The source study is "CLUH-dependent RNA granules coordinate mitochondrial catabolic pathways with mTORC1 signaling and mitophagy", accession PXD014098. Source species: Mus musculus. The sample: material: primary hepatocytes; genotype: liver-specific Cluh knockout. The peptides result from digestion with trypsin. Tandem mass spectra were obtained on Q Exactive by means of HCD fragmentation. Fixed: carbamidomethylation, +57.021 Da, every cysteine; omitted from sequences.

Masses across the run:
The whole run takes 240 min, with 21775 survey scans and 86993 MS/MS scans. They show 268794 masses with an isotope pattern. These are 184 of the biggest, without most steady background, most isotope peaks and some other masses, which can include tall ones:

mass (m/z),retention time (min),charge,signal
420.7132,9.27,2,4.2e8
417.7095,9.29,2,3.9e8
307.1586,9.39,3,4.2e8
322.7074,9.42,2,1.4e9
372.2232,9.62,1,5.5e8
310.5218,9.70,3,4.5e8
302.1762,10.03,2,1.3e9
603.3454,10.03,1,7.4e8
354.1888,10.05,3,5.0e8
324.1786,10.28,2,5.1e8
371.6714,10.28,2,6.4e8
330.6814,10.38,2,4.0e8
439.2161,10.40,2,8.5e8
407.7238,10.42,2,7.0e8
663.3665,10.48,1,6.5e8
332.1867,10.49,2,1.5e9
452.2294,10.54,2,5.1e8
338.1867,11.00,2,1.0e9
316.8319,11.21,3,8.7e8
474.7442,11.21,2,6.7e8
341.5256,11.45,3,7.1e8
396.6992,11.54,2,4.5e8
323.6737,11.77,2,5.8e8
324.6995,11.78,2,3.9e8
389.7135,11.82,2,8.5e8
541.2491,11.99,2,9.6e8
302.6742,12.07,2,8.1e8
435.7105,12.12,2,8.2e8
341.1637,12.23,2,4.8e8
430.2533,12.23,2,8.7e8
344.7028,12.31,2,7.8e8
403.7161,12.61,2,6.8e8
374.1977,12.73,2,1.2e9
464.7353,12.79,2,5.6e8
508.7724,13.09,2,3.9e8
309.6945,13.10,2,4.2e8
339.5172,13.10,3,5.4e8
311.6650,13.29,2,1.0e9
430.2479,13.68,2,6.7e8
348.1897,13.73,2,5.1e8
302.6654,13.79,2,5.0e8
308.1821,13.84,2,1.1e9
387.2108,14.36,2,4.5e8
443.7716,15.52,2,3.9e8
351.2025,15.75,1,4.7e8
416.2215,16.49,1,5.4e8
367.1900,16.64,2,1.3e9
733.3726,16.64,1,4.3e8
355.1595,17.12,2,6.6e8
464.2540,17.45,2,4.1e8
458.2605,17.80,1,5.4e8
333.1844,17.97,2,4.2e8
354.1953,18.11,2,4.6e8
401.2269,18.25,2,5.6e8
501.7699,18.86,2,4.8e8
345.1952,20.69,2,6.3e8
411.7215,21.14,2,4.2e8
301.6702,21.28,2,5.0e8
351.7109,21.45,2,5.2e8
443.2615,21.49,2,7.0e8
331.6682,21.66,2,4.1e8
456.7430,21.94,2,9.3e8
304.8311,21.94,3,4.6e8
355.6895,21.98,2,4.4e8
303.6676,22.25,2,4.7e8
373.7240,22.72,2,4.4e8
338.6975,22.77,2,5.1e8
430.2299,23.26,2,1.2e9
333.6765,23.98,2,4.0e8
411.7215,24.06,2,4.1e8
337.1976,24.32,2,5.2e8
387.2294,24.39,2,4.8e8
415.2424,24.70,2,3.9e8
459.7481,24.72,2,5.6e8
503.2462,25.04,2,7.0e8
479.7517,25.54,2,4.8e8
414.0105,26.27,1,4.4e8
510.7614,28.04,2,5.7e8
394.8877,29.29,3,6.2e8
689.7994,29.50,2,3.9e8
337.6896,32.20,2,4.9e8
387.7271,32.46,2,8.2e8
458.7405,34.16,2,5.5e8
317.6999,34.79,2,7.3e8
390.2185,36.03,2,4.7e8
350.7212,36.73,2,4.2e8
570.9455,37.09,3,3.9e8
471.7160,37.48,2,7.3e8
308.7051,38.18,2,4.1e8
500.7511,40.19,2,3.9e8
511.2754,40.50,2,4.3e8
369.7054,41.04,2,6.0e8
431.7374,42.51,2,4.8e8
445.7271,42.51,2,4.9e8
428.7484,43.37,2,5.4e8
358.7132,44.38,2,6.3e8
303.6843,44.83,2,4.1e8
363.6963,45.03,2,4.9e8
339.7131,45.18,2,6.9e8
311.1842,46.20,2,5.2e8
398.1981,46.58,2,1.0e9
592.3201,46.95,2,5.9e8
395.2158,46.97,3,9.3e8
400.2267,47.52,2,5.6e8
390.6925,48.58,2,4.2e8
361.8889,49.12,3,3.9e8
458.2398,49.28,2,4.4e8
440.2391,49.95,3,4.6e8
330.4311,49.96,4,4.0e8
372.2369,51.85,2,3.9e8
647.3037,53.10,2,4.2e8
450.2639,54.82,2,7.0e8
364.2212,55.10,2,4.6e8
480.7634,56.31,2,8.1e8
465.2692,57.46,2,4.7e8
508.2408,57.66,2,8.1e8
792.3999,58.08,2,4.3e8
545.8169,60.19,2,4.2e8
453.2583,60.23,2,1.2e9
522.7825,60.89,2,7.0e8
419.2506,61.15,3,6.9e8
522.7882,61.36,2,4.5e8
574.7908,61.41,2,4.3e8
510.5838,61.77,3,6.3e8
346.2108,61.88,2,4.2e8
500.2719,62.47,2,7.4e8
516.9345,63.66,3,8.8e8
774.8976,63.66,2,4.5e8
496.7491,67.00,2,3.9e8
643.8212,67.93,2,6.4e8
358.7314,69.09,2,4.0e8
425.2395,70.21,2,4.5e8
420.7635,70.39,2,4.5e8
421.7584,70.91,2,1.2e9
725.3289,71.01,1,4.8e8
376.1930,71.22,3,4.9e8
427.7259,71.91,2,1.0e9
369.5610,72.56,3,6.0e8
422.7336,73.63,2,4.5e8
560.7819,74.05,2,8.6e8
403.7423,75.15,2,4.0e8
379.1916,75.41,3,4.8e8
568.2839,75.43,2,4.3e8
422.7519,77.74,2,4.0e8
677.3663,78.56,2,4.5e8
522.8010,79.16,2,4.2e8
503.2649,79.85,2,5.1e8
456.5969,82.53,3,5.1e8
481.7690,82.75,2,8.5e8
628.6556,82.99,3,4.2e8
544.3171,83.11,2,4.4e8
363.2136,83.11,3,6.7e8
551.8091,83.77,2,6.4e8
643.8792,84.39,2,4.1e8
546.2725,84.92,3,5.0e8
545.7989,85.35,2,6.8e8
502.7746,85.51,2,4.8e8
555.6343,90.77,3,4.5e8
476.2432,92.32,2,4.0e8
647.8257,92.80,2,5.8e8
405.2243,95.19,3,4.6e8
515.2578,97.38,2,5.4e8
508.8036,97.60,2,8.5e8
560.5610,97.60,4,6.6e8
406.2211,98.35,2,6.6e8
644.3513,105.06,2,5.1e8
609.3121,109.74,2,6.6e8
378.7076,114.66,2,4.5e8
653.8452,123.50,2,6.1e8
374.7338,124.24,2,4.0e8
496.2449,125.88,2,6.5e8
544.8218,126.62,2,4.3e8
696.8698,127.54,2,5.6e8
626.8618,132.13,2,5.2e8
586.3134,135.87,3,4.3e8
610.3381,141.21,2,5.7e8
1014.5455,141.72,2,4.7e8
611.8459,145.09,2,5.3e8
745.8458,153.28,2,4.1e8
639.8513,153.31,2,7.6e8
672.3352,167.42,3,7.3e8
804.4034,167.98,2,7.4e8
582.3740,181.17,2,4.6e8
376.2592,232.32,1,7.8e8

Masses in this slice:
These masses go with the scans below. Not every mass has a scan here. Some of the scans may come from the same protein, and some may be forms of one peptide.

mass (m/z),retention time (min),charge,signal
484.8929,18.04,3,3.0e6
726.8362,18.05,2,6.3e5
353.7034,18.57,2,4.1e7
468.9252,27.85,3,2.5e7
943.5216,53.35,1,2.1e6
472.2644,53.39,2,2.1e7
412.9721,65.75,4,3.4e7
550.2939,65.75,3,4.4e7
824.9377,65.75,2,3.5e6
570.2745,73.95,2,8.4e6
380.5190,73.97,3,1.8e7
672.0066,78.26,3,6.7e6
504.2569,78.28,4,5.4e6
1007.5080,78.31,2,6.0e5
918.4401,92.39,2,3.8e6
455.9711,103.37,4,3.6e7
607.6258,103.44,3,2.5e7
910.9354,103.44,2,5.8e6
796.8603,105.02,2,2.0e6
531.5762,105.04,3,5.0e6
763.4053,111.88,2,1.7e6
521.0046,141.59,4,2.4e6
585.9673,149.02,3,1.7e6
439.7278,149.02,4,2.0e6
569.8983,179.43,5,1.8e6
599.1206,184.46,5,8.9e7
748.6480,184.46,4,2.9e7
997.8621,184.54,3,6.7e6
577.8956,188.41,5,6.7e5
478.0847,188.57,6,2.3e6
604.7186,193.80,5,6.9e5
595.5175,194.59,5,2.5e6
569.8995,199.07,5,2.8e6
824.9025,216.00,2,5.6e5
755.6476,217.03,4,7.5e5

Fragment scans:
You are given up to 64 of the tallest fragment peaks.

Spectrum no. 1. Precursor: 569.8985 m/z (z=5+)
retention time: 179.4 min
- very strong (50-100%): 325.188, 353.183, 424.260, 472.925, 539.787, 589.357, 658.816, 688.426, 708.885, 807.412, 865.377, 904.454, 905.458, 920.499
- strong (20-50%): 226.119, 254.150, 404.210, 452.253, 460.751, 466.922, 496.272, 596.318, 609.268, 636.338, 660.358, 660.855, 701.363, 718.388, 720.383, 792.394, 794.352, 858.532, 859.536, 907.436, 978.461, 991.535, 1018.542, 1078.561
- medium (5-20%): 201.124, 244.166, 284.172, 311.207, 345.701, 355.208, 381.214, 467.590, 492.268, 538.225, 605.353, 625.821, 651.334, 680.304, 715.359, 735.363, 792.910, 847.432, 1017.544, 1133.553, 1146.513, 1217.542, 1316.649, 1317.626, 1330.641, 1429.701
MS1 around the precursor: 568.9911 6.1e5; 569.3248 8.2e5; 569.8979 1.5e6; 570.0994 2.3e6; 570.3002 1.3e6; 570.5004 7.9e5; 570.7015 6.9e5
Top hit: VAD[-18.0106]ALANAAGHLDDLPGALSALSDLHAHK
Confidence: 50%
Alternatives: VADALANAAGHLD[-18.0106]DLPGALSALSDLHAHK 15%; VADALANAAGHLDD[-18.0106]LPGALSALSDLHAHK 15%
Same sequence; the site is what is uncertain.
Ions assigned (top candidate):
* 226.119 = internal PGA
* 284.172 = y2
* 353.183 = internal AD[-18.0106]AL
* 355.208 = y3
* 404.210 = y7^2
* 452.253 = b5
* 460.751 = y8^2
* 472.925 = y14^3
* 492.268 = y4
* 496.272 = y9^2
* 539.787 = y10^2
* 605.353 = y5
* 658.816 = b14^2
* 660.358 = y13^2
* 660.855 = y13^2 isotope
* 708.885 = y14^2
* 715.359 = b15^2
* 720.383 = y6
* 792.394 = b17^2
* 807.412 = y7
* 920.499 = y8
* 991.535 = y9
* 1078.561 = y10
* 1429.701 = b15

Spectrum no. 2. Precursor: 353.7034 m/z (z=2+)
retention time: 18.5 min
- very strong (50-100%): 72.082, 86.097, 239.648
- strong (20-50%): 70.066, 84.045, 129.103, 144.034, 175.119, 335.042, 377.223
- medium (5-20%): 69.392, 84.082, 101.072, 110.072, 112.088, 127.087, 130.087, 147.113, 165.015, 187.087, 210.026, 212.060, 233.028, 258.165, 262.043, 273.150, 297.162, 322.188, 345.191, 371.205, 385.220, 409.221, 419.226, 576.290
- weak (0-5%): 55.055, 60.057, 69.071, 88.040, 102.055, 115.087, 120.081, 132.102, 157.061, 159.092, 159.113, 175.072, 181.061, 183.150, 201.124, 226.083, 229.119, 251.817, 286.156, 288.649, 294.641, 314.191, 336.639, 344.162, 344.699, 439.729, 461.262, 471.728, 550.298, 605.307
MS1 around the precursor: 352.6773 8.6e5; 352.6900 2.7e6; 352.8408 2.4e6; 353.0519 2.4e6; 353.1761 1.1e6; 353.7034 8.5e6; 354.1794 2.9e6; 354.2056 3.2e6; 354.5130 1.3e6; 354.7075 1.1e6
Top hit: no peptide assigned

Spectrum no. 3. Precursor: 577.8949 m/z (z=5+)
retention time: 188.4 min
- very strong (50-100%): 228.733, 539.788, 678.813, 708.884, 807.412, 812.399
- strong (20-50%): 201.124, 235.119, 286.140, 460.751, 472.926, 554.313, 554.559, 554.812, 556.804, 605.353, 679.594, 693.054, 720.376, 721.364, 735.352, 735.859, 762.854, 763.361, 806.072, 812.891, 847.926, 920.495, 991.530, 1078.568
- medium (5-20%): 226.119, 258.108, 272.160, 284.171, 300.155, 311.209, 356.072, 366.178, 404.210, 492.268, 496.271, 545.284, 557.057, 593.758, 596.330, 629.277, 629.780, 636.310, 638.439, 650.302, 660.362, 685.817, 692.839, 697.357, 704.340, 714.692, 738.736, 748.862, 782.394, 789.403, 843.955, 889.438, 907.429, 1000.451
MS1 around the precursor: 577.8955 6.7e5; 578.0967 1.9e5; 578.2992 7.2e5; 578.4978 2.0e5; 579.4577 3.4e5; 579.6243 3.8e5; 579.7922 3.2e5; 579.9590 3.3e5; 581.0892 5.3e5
Top hit: VADALANAAGHLDDLPGALSALSDLHAHK with a sodium ion in place of a proton (+21.982 Da); the site is not settled
Confidence: 90%
Ions assigned:
* 201.124 = internal LS
* 226.119 = internal PGA
* 258.108 = internal ADA
* 272.160 = internal ALS
* 284.171 = y2
* 286.140 = b3
* 300.155 = internal DAL
* 366.178 = internal DLH
* 404.210 = y7^2
* 460.751 = y8^2
* 472.926 = y14^3
* 492.268 = y4
* 496.271 = y9^2
* 539.788 = y10^2
* 596.330 = y11^2
* 605.353 = y5
* 660.362 = y13^2
* 678.813 = b14^2
* 708.884 = y14^2
* 720.376 = y6
* 735.352 = b15^2
* 735.859 = b15^2 isotope
* 782.394 = y23^3
* 789.403 = y7-H2O
* 806.072 = y24^3
* 807.412 = y7
* 812.399 = b17^2
* 920.495 = y8
* 991.530 = y9
* 1078.568 = y10

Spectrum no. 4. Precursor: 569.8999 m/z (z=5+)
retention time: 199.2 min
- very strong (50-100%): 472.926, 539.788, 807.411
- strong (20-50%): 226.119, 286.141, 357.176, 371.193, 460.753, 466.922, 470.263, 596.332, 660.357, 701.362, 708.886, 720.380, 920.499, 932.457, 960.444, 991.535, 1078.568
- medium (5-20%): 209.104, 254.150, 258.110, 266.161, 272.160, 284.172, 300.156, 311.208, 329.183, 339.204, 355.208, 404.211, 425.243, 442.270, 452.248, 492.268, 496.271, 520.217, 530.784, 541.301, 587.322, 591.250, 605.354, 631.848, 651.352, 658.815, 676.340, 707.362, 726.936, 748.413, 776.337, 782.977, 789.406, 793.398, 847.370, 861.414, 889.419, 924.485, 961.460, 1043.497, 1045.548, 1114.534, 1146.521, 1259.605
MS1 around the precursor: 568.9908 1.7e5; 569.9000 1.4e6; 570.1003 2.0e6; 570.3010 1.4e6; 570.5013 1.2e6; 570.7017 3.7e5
Top hit: VADALANAAGHLD[-18.0106]DLPGALSALSDLHAHK
Confidence: 40%
Alternatives: VADALANAAGHLDD[-18.0106]LPGALSALSDLHAHK 40%
Same sequence; the site is what is uncertain.
Ions assigned (top candidate):
* 209.104 = internal HA
* 226.119 = internal PGA
* 254.150 = internal ALS-H2O
* 258.110 = internal ADA
* 266.161 = y2-H2O
* 272.160 = internal ALS
* 284.172 = y2
* 286.141 = b3
* 300.156 = internal DAL
* 329.183 = a4
* 339.204 = internal LPGA
* 355.208 = y3
* 357.176 = b4
* 371.193 = internal ADAL
* 404.211 = y7^2
* 442.270 = a5
* 452.248 = b5-H2O
* 460.753 = y8^2
* 470.263 = b5
* 472.926 = y14^3
* 492.268 = y4
* 496.271 = y9^2
* 530.784 = y10-H2O^2
* 539.788 = y10^2
* 541.301 = b6
* 587.322 = y11-H2O^2
* 596.332 = y11^2
* 605.354 = y5
* 631.848 = y12^2
* 651.352 = y13-H2O^2
* 658.815 = b14^2
* 660.357 = y13^2
* 707.362 = y21^3
* 708.886 = y14^2
* 720.380 = y6
* 789.406 = y7-H2O
* 807.411 = y7
* 920.499 = y8
* 991.535 = y9
* 1078.568 = y10

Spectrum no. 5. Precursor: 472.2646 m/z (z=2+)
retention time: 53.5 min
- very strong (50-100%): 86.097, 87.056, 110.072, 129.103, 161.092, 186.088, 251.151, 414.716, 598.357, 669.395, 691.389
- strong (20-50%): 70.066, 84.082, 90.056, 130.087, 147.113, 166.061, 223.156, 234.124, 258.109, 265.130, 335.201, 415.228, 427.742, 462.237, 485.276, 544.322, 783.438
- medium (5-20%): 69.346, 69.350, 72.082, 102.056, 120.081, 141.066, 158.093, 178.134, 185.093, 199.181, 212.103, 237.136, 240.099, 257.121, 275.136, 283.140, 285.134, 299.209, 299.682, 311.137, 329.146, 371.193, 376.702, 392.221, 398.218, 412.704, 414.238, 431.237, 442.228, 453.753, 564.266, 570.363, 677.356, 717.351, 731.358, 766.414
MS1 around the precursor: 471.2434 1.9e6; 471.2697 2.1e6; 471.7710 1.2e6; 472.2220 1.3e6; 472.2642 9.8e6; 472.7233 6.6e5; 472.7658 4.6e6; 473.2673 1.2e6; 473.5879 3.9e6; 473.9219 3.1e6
Top hit: KVADALANAA
Confidence: 99%
Ions assigned:
* 72.082 = immonium V
* 84.082 = immonium K-NH3
* 86.097 = immonium L/I
* 87.056 = immonium N
* 90.056 = y1
* 161.092 = y2
* 258.109 = y3-NH3
* 275.136 = y3
* 299.209 = b3
* 299.682 = b6^2
* 329.146 = y4-NH3
* 335.201 = b7^2
* 371.193 = internal ADAL
* 392.221 = b8^2
* 414.238 = b4
* 427.742 = b9^2
* 442.228 = y5-NH3
* 485.276 = b5
* 570.363 = a6
* 598.357 = b6
* 669.395 = b7
* 766.414 = b8-NH3
* 783.438 = b8

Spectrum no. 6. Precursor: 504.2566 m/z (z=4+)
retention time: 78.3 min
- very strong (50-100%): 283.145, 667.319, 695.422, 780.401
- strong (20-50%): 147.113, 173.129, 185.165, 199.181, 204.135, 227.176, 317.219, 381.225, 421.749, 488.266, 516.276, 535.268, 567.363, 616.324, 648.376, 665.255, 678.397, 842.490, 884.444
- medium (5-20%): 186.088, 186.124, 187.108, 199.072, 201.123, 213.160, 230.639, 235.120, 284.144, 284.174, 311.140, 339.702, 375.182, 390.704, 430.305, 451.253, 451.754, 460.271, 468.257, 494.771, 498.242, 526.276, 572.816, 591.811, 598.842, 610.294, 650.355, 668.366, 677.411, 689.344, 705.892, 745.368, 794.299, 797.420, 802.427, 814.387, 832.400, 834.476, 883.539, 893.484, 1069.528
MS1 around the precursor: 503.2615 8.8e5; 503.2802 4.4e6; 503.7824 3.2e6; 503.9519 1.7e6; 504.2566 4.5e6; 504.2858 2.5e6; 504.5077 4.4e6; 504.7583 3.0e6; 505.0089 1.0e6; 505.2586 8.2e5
Top hit: MRSIQESLGQSESLSPHK
Confidence: 99%
Ions assigned:
* 147.113 = y1
* 284.174 = y2
* 375.182 = b3
* 381.225 = y3
* 460.271 = a4
* 468.257 = y4
* 488.266 = b4
* 498.242 = y9-NH3^2
* 535.268 = y10^2
* 591.811 = y11^2
* 616.324 = b5
* 745.368 = b6
* 797.420 = y7
* 814.387 = b7-H2O
* 832.400 = b7
* 884.444 = y8
* 1069.528 = y10

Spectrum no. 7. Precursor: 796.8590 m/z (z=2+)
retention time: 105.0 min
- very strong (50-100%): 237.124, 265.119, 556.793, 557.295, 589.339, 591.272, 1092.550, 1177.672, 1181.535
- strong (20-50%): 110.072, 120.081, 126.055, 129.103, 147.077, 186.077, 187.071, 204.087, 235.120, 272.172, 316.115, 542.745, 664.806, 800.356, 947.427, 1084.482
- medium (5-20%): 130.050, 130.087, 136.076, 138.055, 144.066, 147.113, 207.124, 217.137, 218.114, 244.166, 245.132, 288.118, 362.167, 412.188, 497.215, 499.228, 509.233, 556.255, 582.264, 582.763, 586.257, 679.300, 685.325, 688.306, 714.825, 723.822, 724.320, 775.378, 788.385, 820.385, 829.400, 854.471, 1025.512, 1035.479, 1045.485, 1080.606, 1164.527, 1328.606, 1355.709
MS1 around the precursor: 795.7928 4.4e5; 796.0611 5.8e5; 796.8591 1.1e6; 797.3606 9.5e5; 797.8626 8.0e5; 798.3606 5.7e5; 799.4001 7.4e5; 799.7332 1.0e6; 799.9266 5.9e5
Top hit: TYFPHFDVSHGSAQ
Confidence: 99%
Ions assigned:
* 110.072 = immonium H
* 120.081 = immonium F
* 130.050 = y1-NH3
* 136.076 = immonium Y
* 147.077 = y1
* 207.124 = internal PH-CO
* 218.114 = y2
* 235.120 = internal PH
* 237.124 = a2
* 265.119 = b2
* 288.118 = y3-NH3
* 362.167 = y4
* 412.188 = b3
* 497.215 = internal PHFD
* 499.228 = y5
* 542.745 = y10^2
* 582.264 = y11-H2O^2
* 582.763 = y11-NH3^2
* 586.257 = y6
* 591.272 = y11^2
* 664.806 = y12^2
* 679.300 = b12-H2O^2
* 685.325 = y7
* 688.306 = b12^2
* 714.825 = b13-H2O^2
* 723.822 = b13^2
* 724.320 = b13^2 isotope
* 800.356 = y8
* 947.427 = y9
* 1084.482 = y10
* 1181.535 = y11
* 1328.606 = y12

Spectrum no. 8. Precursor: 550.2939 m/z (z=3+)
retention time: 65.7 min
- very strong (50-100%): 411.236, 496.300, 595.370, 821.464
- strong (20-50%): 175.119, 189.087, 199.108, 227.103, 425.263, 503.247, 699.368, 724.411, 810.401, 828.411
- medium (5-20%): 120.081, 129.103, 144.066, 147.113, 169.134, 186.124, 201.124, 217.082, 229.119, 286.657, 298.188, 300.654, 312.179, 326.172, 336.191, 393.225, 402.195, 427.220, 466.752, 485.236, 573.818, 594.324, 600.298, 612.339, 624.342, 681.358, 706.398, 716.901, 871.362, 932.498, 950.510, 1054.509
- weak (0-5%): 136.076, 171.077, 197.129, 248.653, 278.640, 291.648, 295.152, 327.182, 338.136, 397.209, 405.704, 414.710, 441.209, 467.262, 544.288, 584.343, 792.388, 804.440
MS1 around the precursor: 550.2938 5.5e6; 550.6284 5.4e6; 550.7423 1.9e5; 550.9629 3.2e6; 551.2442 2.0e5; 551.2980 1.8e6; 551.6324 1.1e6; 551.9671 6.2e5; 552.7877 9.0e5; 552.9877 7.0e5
Top hit: DTGKTPVEPEVAIHR
Confidence: 99%
Ions assigned:
* 169.134 = internal PV-CO
* 175.119 = y1
* 186.124 = internal GK
* 189.087 = a2
* 197.129 = internal PV
* 199.108 = internal TP
* 201.124 = internal VE-CO
* 217.082 = b2
* 227.103 = internal EP
* 229.119 = internal VE
* 248.653 = y4^2
* 291.648 = b6-H2O^2
* 295.152 = y2-NH3
* 298.188 = y5^2
* 300.654 = b6^2
* 312.179 = y2
* 326.172 = internal PVE
* 397.209 = internal PEVA
* 402.195 = b4
* 405.704 = b8-H2O^2
* 411.236 = y7^2
* 414.710 = b8^2
* 425.263 = y3
* 427.220 = internal TPVE
* 466.752 = y8-H2O^2
* 485.236 = b5-H2O
* 496.300 = y4
* 503.247 = b5
* 544.288 = precursor-H2O^3
* 573.818 = y10^2
* 595.370 = y5
* 600.298 = b6
* 624.342 = y11^2
* 681.358 = b7-H2O
* 699.368 = b7
* 706.398 = y6-H2O
* 716.901 = y13^2
* 724.411 = y6
* 804.440 = y7-NH3
* 810.401 = b8-H2O
* 821.464 = y7
* 828.411 = b8
* 932.498 = y8-H2O
* 950.510 = y8
* 1054.509 = b10

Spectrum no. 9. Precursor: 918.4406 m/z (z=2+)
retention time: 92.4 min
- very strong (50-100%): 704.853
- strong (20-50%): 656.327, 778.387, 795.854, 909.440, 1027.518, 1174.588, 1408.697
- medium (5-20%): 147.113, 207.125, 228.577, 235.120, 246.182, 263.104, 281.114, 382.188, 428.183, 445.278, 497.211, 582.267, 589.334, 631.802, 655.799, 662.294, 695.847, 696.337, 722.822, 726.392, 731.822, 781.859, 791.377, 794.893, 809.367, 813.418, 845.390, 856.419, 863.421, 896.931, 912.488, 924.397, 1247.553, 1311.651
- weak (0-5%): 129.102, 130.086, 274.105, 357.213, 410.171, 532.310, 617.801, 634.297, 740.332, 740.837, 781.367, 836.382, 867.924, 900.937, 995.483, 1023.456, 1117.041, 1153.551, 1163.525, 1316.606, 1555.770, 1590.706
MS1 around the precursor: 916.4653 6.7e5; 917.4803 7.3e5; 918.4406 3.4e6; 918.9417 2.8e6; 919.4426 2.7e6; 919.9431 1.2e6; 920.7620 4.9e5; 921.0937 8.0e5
Top hit: no reliable match

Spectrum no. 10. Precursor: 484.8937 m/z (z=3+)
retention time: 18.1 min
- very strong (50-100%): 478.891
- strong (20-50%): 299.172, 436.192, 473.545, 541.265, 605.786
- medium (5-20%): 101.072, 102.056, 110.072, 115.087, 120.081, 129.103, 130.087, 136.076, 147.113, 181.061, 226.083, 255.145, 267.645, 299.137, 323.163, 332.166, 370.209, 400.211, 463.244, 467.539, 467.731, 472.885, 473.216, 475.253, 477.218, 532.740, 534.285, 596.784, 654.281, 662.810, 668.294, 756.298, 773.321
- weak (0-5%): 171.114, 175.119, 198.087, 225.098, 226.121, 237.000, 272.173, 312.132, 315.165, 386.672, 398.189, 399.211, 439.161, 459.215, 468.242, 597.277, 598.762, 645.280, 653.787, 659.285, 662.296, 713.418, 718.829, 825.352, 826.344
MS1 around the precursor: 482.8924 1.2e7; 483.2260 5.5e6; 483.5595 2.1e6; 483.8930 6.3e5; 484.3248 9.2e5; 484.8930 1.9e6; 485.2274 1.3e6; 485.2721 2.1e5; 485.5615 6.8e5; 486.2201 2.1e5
Top hit: QNEFRDEACRK
Confidence: 99%
Ions assigned:
* 101.072 = a1
* 102.056 = immonium E
* 120.081 = immonium F
* 129.103 = y1-H2O
* 130.087 = y1-NH3
* 147.113 = y1
* 225.098 = b2-H2O
* 226.083 = b2-NH3
* 267.645 = y4^2
* 323.163 = y5-H2O^2
* 332.166 = y5^2
* 386.672 = b6-H2O^2
* 459.215 = y7-NH3^2
* 463.244 = y3
* 467.731 = y7^2
* 478.891 = precursor-H2O^3
* 534.285 = y4
* 541.265 = y8^2
* 596.784 = y9-H2O^2
* 597.277 = y9-NH3^2
* 605.786 = y9^2
* 653.787 = b10^2
* 662.810 = y10^2
* 773.321 = b6-NH3

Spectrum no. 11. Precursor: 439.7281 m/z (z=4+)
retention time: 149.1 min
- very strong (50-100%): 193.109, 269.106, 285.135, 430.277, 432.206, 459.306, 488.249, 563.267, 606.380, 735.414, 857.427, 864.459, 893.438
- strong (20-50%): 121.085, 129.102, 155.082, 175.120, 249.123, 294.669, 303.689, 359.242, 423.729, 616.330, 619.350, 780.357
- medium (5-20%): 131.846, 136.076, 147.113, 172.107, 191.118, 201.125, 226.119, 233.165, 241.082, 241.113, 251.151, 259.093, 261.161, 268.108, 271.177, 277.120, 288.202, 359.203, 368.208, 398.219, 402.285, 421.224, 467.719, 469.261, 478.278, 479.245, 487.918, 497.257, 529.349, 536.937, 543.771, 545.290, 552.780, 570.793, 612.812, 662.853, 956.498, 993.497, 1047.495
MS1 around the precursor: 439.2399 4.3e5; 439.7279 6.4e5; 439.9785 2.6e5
Top hit: FFHLAFEEEFGRVK
Confidence: 99%
Ions assigned:
* 129.102 = y1-H2O
* 147.113 = y1
* 303.689 = y5^2
* 359.203 = y6-H2O^2
* 368.208 = y6^2
* 398.219 = internal FHL
* 402.285 = y3
* 423.729 = y7-H2O^2
* 432.206 = b3
* 459.306 = y4
* 469.261 = internal FHLA
* 487.918 = y12^3
* 488.249 = y8-H2O^2
* 497.257 = y8^2
* 536.937 = y13^3
* 545.290 = b4
* 570.793 = y9^2
* 606.380 = y5
* 616.330 = b5
* 662.853 = y11^2
* 735.414 = y6
* 864.459 = y7
* 993.497 = y8

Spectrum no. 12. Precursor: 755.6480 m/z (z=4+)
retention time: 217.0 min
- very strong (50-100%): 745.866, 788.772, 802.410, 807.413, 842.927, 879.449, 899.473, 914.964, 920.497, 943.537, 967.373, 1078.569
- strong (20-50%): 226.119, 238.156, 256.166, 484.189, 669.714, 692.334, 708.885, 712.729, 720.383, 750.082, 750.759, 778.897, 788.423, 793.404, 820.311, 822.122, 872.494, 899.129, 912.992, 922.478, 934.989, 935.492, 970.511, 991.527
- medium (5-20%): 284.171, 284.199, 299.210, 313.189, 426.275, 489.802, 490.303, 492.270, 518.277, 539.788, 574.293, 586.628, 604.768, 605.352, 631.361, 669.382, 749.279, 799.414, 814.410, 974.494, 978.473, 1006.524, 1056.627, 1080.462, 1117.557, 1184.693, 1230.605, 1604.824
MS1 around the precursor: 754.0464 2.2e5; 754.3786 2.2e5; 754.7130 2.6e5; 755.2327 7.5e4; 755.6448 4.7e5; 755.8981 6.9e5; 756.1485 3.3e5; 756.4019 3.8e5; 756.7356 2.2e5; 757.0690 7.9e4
Top hit: [+27.9949]-KVADALANAAGHLDDLPGALSALSDLHAHK
Confidence: 30%
Ions assigned:
* 226.119 = internal PGA
* 238.156 = b2-H2O
* 256.166 = b2
* 284.171 = y2
* 299.210 = a3
* 492.270 = y4
* 539.788 = y10^2
* 574.293 = b12^2
* 586.628 = b18^3
* 605.352 = y5
* 708.885 = y14^2
* 720.383 = y6
* 745.866 = b15^2
* 802.410 = b16^2
* 807.413 = y7
* 879.449 = b18^2
* 914.964 = b19^2
* 920.497 = y8
* 935.492 = b10-H2O
* 974.494 = y9-NH3
* 991.527 = y9
* 1006.524 = b21-NH3^2
* 1078.569 = y10

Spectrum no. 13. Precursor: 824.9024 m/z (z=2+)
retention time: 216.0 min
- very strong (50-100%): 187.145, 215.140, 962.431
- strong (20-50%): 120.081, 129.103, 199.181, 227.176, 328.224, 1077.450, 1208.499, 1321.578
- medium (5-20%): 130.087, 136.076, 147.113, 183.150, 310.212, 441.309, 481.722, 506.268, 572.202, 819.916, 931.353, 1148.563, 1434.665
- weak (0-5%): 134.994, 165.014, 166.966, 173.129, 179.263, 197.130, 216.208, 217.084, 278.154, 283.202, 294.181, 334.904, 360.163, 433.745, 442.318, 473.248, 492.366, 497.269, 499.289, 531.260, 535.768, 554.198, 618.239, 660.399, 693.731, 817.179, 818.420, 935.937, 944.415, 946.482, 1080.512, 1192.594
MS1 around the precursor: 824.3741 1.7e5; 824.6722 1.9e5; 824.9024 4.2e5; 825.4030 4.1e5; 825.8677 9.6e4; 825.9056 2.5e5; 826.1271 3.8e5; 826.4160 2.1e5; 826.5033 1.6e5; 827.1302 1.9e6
Top hit: unknown

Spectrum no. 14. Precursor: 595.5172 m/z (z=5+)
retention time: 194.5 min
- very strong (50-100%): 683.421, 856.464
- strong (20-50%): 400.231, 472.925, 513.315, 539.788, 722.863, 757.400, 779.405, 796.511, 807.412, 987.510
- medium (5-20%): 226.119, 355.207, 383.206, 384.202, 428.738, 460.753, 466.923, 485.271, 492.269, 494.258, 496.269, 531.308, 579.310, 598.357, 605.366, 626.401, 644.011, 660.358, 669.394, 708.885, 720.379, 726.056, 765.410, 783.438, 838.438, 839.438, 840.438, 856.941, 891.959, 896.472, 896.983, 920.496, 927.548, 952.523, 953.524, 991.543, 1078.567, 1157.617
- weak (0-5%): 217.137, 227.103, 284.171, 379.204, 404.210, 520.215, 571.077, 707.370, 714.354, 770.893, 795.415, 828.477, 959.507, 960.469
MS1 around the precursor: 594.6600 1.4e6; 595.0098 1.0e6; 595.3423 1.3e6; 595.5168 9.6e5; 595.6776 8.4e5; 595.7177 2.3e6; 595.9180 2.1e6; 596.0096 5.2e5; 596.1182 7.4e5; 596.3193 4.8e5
Top hit: KVADALANAAGHLD[-18.0106]DLPGALSALSDLHAHK
Confidence: 40%
Alternatives: KVADALANAAGHLDD[-18.0106]LPGALSALSDLHAHK 40%
Same sequence; the site is what is uncertain.
Ions assigned (top candidate):
* 226.119 = internal PGA
* 284.171 = y2
* 355.207 = y3
* 404.210 = y7^2
* 460.753 = y8^2
* 472.925 = y14^3
* 485.271 = b5
* 492.269 = y4
* 496.269 = y9^2
* 539.788 = y10^2
* 598.357 = b6
* 660.358 = y13^2
* 669.394 = b7
* 707.370 = y21^3
* 708.885 = y14^2
* 714.354 = b15-NH3^2
* 720.379 = y6
* 722.863 = b15^2
* 770.893 = b16-NH3^2
* 779.405 = b16^2
* 783.438 = b8
* 807.412 = y7
* 891.959 = b19^2
* 920.496 = y8
* 987.510 = y19-H2O^2
* 991.543 = y9
* 1078.567 = y10

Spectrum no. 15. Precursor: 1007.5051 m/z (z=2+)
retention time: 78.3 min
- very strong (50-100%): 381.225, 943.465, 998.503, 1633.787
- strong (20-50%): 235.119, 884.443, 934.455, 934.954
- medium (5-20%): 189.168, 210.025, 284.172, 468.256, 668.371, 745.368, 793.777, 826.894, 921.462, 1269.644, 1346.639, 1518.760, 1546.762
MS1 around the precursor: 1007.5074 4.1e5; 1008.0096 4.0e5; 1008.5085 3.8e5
Same neutral mass as scan 6, at another charge and at about the same time. The peaks in common include scan 6's b6, y2, y3, y4 and y8.
Top hit: MRSIQESLGQSESLSPHK
Confidence: 90%
Ions assigned:
* 235.119 = internal PH
* 284.172 = y2
* 381.225 = y3
* 468.256 = y4
* 668.371 = y6
* 745.368 = b6
* 884.443 = y8
* 934.455 = b17^2
* 934.954 = b17^2 isotope
* 998.503 = precursor-H2O^2
* 1269.644 = y12
* 1346.639 = b12
* 1518.760 = a14
* 1546.762 = b14
* 1633.787 = b15

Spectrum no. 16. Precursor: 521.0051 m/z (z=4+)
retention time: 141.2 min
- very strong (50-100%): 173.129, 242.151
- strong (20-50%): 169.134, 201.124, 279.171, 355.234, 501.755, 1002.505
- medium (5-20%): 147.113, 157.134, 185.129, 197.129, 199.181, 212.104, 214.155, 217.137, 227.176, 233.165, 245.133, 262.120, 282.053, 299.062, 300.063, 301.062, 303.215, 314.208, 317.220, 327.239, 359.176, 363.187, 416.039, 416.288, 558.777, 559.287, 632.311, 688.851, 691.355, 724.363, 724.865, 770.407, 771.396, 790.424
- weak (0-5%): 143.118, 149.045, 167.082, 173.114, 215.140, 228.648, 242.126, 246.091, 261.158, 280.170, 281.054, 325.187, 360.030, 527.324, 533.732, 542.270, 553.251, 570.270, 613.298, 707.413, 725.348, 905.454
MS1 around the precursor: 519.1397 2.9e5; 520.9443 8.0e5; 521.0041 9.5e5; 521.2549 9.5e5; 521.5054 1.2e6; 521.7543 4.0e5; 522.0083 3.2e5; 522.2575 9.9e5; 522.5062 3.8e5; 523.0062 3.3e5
Top hit: unknown

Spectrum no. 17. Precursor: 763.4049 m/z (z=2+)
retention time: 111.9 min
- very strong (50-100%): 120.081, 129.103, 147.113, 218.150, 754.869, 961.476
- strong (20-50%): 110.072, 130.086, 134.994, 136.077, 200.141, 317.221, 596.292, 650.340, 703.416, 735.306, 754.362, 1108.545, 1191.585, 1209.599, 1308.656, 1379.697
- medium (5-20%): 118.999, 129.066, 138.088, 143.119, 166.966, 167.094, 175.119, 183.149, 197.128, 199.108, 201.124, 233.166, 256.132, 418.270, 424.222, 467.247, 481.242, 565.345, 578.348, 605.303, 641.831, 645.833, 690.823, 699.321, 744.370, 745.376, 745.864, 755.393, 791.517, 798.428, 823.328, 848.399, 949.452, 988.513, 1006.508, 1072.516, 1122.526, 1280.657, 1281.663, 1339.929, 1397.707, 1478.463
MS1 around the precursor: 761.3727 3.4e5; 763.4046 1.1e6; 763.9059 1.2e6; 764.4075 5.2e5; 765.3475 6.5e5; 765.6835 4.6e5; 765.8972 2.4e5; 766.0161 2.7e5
Top hit: YNREGDLLFTVAK
Confidence: 99%
Ions assigned:
* 120.081 = immonium F
* 129.103 = y1-H2O
* 130.086 = y1-NH3
* 136.077 = immonium Y
* 147.113 = y1
* 200.141 = y2-H2O
* 201.124 = y2-NH3
* 218.150 = y2
* 317.221 = y3
* 418.270 = y4
* 481.242 = b8^2
* 565.345 = y5
* 596.292 = b10-H2O^2
* 605.303 = b10^2
* 645.833 = b11-H2O^2
* 735.306 = b6
* 791.517 = y7
* 848.399 = b7
* 961.476 = b8
* 1108.545 = b9
* 1191.585 = b10-H2O
* 1209.599 = b10
* 1308.656 = b11
* 1379.697 = b12

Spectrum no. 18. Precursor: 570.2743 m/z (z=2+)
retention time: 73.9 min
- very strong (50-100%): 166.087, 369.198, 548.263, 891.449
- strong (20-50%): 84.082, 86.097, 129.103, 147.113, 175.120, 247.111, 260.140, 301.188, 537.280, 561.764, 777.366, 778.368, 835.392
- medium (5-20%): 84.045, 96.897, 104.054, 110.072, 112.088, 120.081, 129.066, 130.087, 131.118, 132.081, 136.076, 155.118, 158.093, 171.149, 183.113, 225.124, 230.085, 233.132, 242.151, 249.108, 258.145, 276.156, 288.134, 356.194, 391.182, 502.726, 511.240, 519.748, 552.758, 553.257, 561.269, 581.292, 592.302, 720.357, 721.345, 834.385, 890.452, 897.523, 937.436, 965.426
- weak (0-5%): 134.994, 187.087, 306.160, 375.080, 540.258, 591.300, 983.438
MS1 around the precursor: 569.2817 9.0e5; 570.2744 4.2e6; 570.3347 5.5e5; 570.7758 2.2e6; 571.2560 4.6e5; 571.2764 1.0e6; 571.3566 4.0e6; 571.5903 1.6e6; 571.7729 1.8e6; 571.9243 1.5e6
Top hit: TWDRFQMR
Confidence: 99%
Ions assigned:
* 84.045 = immonium Q-NH3
* 104.054 = immonium M
* 112.088 = immonium R-NH3
* 120.081 = immonium F
* 158.093 = y1-NH3
* 175.120 = y1
* 260.140 = a2
* 288.134 = b2
* 306.160 = y2
* 369.198 = y5^2
* 511.240 = y7-NH3^2
* 519.748 = y7^2
* 561.269 = precursor-H2O^2
* 561.764 = precursor-NH3^2
* 581.292 = y4
* 720.357 = y5-NH3
* 834.385 = b6
* 835.392 = y6-NH3
* 937.436 = a7
* 965.426 = b7
Probably mixed in: VM[+15.9949]IGESIDEK, charge 2, m/z 568.78; its peaks: y1 147.113, b2 247.111, y2 276.156, y3 391.182, y5 591.300, y7 777.366, y8 890.452

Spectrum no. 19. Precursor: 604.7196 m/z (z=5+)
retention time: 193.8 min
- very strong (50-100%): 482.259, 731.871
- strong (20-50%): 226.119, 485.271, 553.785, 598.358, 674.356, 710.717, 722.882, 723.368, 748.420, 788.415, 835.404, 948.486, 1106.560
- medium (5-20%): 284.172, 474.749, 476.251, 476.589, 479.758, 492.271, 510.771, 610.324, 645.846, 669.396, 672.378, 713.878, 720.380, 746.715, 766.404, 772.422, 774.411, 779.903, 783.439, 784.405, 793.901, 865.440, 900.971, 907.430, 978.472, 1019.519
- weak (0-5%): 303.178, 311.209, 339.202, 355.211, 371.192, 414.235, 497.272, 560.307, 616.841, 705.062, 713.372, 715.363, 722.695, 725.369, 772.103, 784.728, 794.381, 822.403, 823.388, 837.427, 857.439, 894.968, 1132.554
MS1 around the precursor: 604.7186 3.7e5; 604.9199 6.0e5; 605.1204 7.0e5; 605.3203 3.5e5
Relative to scan 5, the neutral mass is about 2076.05 Da heavier. Recurring here: that scan's b4, b5, b6, b7 and b8.
Top hit: KVADALANAAGHLDDLPGALSALS[+27.9949]DLHAHK
Confidence: 90%
Ions assigned:
* 226.119 = internal PGA
* 284.172 = y2
* 303.178 = y5^2
* 339.202 = internal LPGA
* 355.211 = y3
* 371.192 = internal ADAL
* 414.235 = b4
* 474.749 = y8^2
* 482.259 = y14^3
* 485.271 = b5
* 492.271 = y4
* 497.272 = internal PGALSA
* 553.785 = y10^2
* 560.307 = b12^2
* 598.358 = b6
* 610.324 = y11^2
* 616.841 = b13^2
* 645.846 = y12^2
* 669.396 = b7
* 674.356 = b14^2
* 713.878 = y14-H2O^2
* 720.380 = y6
* 722.695 = y21^3
* 722.882 = y14^2
* 723.368 = b15-NH3^2
* 731.871 = b15^2
* 766.404 = b8-NH3
* 779.903 = b16-NH3^2
* 783.439 = b8
* 784.405 = y23^3
* 788.415 = b16^2
* 835.404 = y7
* 865.440 = b18^2
* 900.971 = b19^2
* 948.486 = y8
* 1019.519 = y9
* 1106.560 = y10

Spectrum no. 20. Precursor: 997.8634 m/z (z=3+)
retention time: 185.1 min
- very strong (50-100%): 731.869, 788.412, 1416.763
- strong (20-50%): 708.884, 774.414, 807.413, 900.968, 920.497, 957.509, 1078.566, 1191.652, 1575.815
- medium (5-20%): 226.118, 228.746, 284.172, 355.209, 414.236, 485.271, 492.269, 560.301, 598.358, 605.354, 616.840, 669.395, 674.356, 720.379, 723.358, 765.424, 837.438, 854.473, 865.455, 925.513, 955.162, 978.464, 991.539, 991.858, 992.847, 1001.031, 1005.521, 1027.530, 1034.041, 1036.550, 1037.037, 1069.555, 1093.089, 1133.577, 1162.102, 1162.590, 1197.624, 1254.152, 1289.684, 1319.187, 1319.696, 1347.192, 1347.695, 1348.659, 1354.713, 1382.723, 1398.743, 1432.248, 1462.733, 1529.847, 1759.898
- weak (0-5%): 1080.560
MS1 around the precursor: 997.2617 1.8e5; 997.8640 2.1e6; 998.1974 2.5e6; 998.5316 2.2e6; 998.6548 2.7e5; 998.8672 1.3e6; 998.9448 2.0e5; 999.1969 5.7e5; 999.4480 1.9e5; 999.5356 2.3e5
Compared with scan 19, the neutral mass is about 27.99 Da lighter. Recurring here: that scan's b15^2, b16^2, b18^2, b19^2, y2, y3, y4 and y6. Shifted by that mass, divided by the ion's charge: scan 19's y7 to 807.413, y8 to 920.497, y9 to 991.539, y10 to 1078.566, y14^2 to 708.884.
Top hit: KVADALANAAGHLDDLPGALSALSDLHAHK
Confidence: 99%
Ions assigned:
* 226.118 = internal PGA
* 284.172 = y2
* 355.209 = y3
* 414.236 = b4
* 485.271 = b5
* 492.269 = y4
* 560.301 = b12^2
* 598.358 = b6
* 605.354 = y5
* 616.840 = b13^2
* 669.395 = b7
* 674.356 = b14^2
* 708.884 = y14^2
* 720.379 = y6
* 723.358 = b15-NH3^2
* 731.869 = b15^2
* 765.424 = y15^2
* 788.412 = b16^2
* 807.413 = y7
* 854.473 = b9
* 865.455 = b18^2
* 900.968 = b19^2
* 920.497 = y8
* 925.513 = b10
* 955.162 = y29^3
* 957.509 = b20^2
* 991.539 = y9
* 991.858 = precursor-H2O^3
* 1001.031 = b21^2
* 1005.521 = y19^2
* 1027.530 = b22-H2O^2
* 1034.041 = y20^2
* 1036.550 = b22^2
* 1069.555 = y21^2
* 1078.566 = y10
* 1093.089 = b23^2
* 1162.102 = y23^2
* 1191.652 = y11
* 1197.624 = y24^2
* 1254.152 = y25^2
* 1289.684 = y26^2
* 1319.187 = b27^2
* 1319.696 = y13
* 1347.192 = y27^2
* 1347.695 = b14
* 1354.713 = b28^2
* 1382.723 = y28^2
* 1398.743 = y14-H2O
* 1416.763 = y14
* 1432.248 = y29^2
* 1462.733 = b15
* 1529.847 = y15
* 1575.815 = b16
* 1759.898 = y17

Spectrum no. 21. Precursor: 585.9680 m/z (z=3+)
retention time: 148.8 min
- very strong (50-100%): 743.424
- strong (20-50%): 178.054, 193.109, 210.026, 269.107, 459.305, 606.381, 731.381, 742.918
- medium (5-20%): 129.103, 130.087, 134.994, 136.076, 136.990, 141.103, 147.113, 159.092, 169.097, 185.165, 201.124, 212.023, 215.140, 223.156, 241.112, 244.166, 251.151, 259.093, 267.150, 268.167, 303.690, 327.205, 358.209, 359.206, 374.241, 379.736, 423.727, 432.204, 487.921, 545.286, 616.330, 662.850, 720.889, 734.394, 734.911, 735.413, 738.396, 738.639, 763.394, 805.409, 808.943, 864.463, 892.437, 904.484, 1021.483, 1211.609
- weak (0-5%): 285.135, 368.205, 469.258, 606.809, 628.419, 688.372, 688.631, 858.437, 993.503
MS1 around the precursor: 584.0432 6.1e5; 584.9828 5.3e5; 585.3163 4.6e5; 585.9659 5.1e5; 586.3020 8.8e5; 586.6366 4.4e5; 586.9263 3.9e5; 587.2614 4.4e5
Same neutral mass as scan 11, at another charge and at about the same time. Recurring here: that scan's y1, y4, y5^2, y6, y7, y8, y11^2 and y12^3.
Top hit: FFHLAFEEEFGRVK
Confidence: 99%
Ions assigned:
* 129.103 = y1-H2O
* 130.087 = y1-NH3
* 147.113 = y1
* 267.150 = a2
* 303.690 = y5^2
* 359.206 = y6-H2O^2
* 423.727 = y7-H2O^2
* 432.204 = b3
* 459.305 = y4
* 469.258 = internal FHLA
* 487.921 = y12^3
* 545.286 = b4
* 616.330 = b5
* 662.850 = y11^2
* 731.381 = y12^2
* 735.413 = y6
* 763.394 = b6
* 864.463 = y7
* 892.437 = b7
* 993.503 = y8
* 1021.483 = b8
* 1211.609 = y10

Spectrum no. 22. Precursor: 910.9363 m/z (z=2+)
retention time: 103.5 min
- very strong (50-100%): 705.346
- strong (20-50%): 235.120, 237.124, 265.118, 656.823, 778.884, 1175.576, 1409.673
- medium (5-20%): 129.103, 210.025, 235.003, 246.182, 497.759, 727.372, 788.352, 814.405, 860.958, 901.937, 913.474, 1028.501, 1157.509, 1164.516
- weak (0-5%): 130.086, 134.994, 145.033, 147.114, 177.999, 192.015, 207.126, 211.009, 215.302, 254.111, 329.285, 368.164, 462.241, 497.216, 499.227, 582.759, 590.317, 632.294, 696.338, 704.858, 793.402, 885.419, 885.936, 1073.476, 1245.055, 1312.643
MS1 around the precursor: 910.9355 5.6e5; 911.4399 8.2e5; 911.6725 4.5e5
Against scan 7, this peptide measures about 228.15 Da heavier. The peaks in common include scan 7's b2. Shifted by that mass: scan 7's y4 to 590.317 (y6 here), y5 to 727.372 (y7 here), y6 to 814.405 (y8 here), y7 to 913.474 (y9 here), y8 to 1028.501 (y10 here).
Top hit: TYFPHFDVSHGSAQ[+0.9840]VK
Confidence: 95%
Ions assigned:
* 129.103 = y1-H2O
* 130.086 = y1-NH3
* 147.114 = y1
* 207.126 = internal PH-CO
* 235.120 = internal PH
* 237.124 = a2
* 246.182 = y2
* 265.118 = b2
* 497.216 = internal PHFD
* 590.317 = y6
* 656.823 = y12^2
* 696.338 = y13-H2O^2
* 705.346 = y13^2
* 727.372 = y7
* 778.884 = y14^2
* 788.352 = b14^2
* 814.405 = y8
* 901.937 = precursor-H2O^2
* 913.474 = y9
* 1028.501 = y10
* 1175.576 = y11
* 1312.643 = y12
* 1409.673 = y13

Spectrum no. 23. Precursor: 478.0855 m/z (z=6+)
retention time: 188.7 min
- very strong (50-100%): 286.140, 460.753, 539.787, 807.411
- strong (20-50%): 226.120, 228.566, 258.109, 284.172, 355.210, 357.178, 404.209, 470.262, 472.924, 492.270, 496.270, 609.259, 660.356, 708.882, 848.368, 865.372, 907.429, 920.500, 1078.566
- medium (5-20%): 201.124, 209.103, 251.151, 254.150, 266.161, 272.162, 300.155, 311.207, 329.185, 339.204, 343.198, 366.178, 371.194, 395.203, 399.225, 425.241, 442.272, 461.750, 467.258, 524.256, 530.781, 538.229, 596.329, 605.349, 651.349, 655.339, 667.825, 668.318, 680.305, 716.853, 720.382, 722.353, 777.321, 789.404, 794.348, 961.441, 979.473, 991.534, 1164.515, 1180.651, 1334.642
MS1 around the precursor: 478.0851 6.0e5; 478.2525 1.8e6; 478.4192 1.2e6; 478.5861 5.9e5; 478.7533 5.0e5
Compared with scan 3, the neutral mass is about 21.97 Da lighter. Shared peaks include scan 3's y9, y9^2, y10, y10^2, y11^2, y13^2, y14^2 and y14^3. Moved by the same mass, divided by the ion's charge: that scan's b14^2 to 667.825.
Top hit: VADALANAAGHLDDLPGALSALSDLHAHK
Confidence: 99%
Ions assigned:
* 201.124 = internal LS
* 209.103 = internal HA
* 226.120 = internal PGA
* 251.151 = internal HL
* 254.150 = internal ALS-H2O
* 258.109 = internal ADA
* 266.161 = y2-H2O
* 272.162 = internal ALS
* 284.172 = y2
* 286.140 = b3
* 300.155 = internal DAL
* 329.185 = a4
* 339.204 = internal LPGA
* 343.198 = internal ALSA
* 355.210 = y3
* 357.178 = b4
* 366.178 = internal HLD
* 371.194 = internal ADAL
* 395.203 = y7-H2O^2
* 404.209 = y7^2
* 460.753 = y8^2
* 470.262 = b5
* 472.924 = y14^3
* 492.270 = y4
* 496.270 = y9^2
* 530.781 = y10-H2O^2
* 539.787 = y10^2
* 596.329 = y11^2
* 605.349 = y5
* 651.349 = y13-H2O^2
* 655.339 = b7
* 660.356 = y13^2
* 667.825 = b14^2
* 708.882 = y14^2
* 720.382 = y6
* 789.404 = y7-H2O
* 807.411 = y7
* 920.500 = y8
* 991.534 = y9
* 1078.566 = y10
* 1334.642 = b14

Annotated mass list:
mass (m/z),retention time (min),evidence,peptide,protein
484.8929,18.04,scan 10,QNEFRDEACRK,Chchd1
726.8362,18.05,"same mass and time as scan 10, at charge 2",QNEFRDEACRK,Chchd1
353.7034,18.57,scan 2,unknown,-
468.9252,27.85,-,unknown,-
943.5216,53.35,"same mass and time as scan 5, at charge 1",KVADALANAA,a variant or close relative of Hba
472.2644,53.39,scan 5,KVADALANAA,a variant or close relative of Hba
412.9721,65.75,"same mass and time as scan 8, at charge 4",DTGKTPVEPEVAIHR,Rps20
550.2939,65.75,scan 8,DTGKTPVEPEVAIHR,Rps20
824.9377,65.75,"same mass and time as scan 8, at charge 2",DTGKTPVEPEVAIHR,Rps20
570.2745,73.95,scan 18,TWDRFQMR,Rps20
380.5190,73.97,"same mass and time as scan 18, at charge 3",TWDRFQMR,Rps20
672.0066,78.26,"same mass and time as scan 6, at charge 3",MRSIQESLGQSESLSPHK,Chchd1
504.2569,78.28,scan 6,MRSIQESLGQSESLSPHK,Chchd1
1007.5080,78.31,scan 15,MRSIQESLGQSESLSPHK,Chchd1
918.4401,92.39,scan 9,unknown,-
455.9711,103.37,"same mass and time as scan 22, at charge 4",TYFPHFDVSHGSAQ[+0.9840]VK,Hba (or a close relative)
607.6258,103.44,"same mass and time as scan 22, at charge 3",TYFPHFDVSHGSAQ[+0.9840]VK,Hba (or a close relative)
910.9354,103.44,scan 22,TYFPHFDVSHGSAQ[+0.9840]VK,Hba (or a close relative)
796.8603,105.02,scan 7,TYFPHFDVSHGSAQ,Hba (or a close relative)
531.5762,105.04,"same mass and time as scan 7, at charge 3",TYFPHFDVSHGSAQ,Hba (or a close relative)
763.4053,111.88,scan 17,YNREGDLLFTVAK,Eif3i
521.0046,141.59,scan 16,unknown,-
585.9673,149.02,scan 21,FFHLAFEEEFGRVK,Eif3i
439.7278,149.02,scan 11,FFHLAFEEEFGRVK,Eif3i
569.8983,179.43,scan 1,VAD[-18.0106]ALANAAGHLDDLPGALSALSDLHAHK (site uncertain),a variant or close relative of Hba
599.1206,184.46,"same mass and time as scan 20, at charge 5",KVADALANAAGHLDDLPGALSALSDLHAHK,a variant or close relative of Hba
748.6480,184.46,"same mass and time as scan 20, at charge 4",KVADALANAAGHLDDLPGALSALSDLHAHK,a variant or close relative of Hba
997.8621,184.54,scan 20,KVADALANAAGHLDDLPGALSALSDLHAHK,a variant or close relative of Hba
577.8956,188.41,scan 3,"VADALANAAGHLDDLPGALSALSDLHAHK and a sodium ion in place of a proton (+21.982 Da), position not fixed by the fragments",a variant or close relative of Hba
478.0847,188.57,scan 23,VADALANAAGHLDDLPGALSALSDLHAHK,a variant or close relative of Hba
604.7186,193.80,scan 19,KVADALANAAGHLDDLPGALSALS[+27.9949]DLHAHK,a variant or close relative of Hba
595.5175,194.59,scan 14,KVADALANAAGHLD[-18.0106]DLPGALSALSDLHAHK (site uncertain),a variant or close relative of Hba
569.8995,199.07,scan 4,VADALANAAGHLD[-18.0106]DLPGALSALSDLHAHK (site uncertain),a variant or close relative of Hba
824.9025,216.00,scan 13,unknown,-
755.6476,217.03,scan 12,[+27.9949]-KVADALANAAGHLDDLPGALSALSDLHAHK (only a guess),"a variant or close relative of Hba, if the peptide is right"

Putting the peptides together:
- Scans 1, 3, 4, 5, 7, 14, 19, 20, 22 and 23: 5 peptides of Hemoglobin subunit alpha (Hba, P01942) or of its close relatives. Scan 12 may belong here too.
- Scans 6, 10 and 15: 2 peptides of Small ribosomal subunit protein mS37 (Chchd1, Q9CQA6). These scans cover residues 58-68 and 86-103 of its 118 residues.
- Scans 8 and 18: 2 peptides of Small ribosomal subunit protein uS10 (Rps20, P60867). These scans cover residues 5-19 and 76-83 of its 119 residues.
- Scans 11, 17 and 21: 2 peptides of Eukaryotic translation initiation factor 3 subunit I (Eif3i, Q9QZD9). These scans cover residues 18-30 and 269-282 of its 325 residues.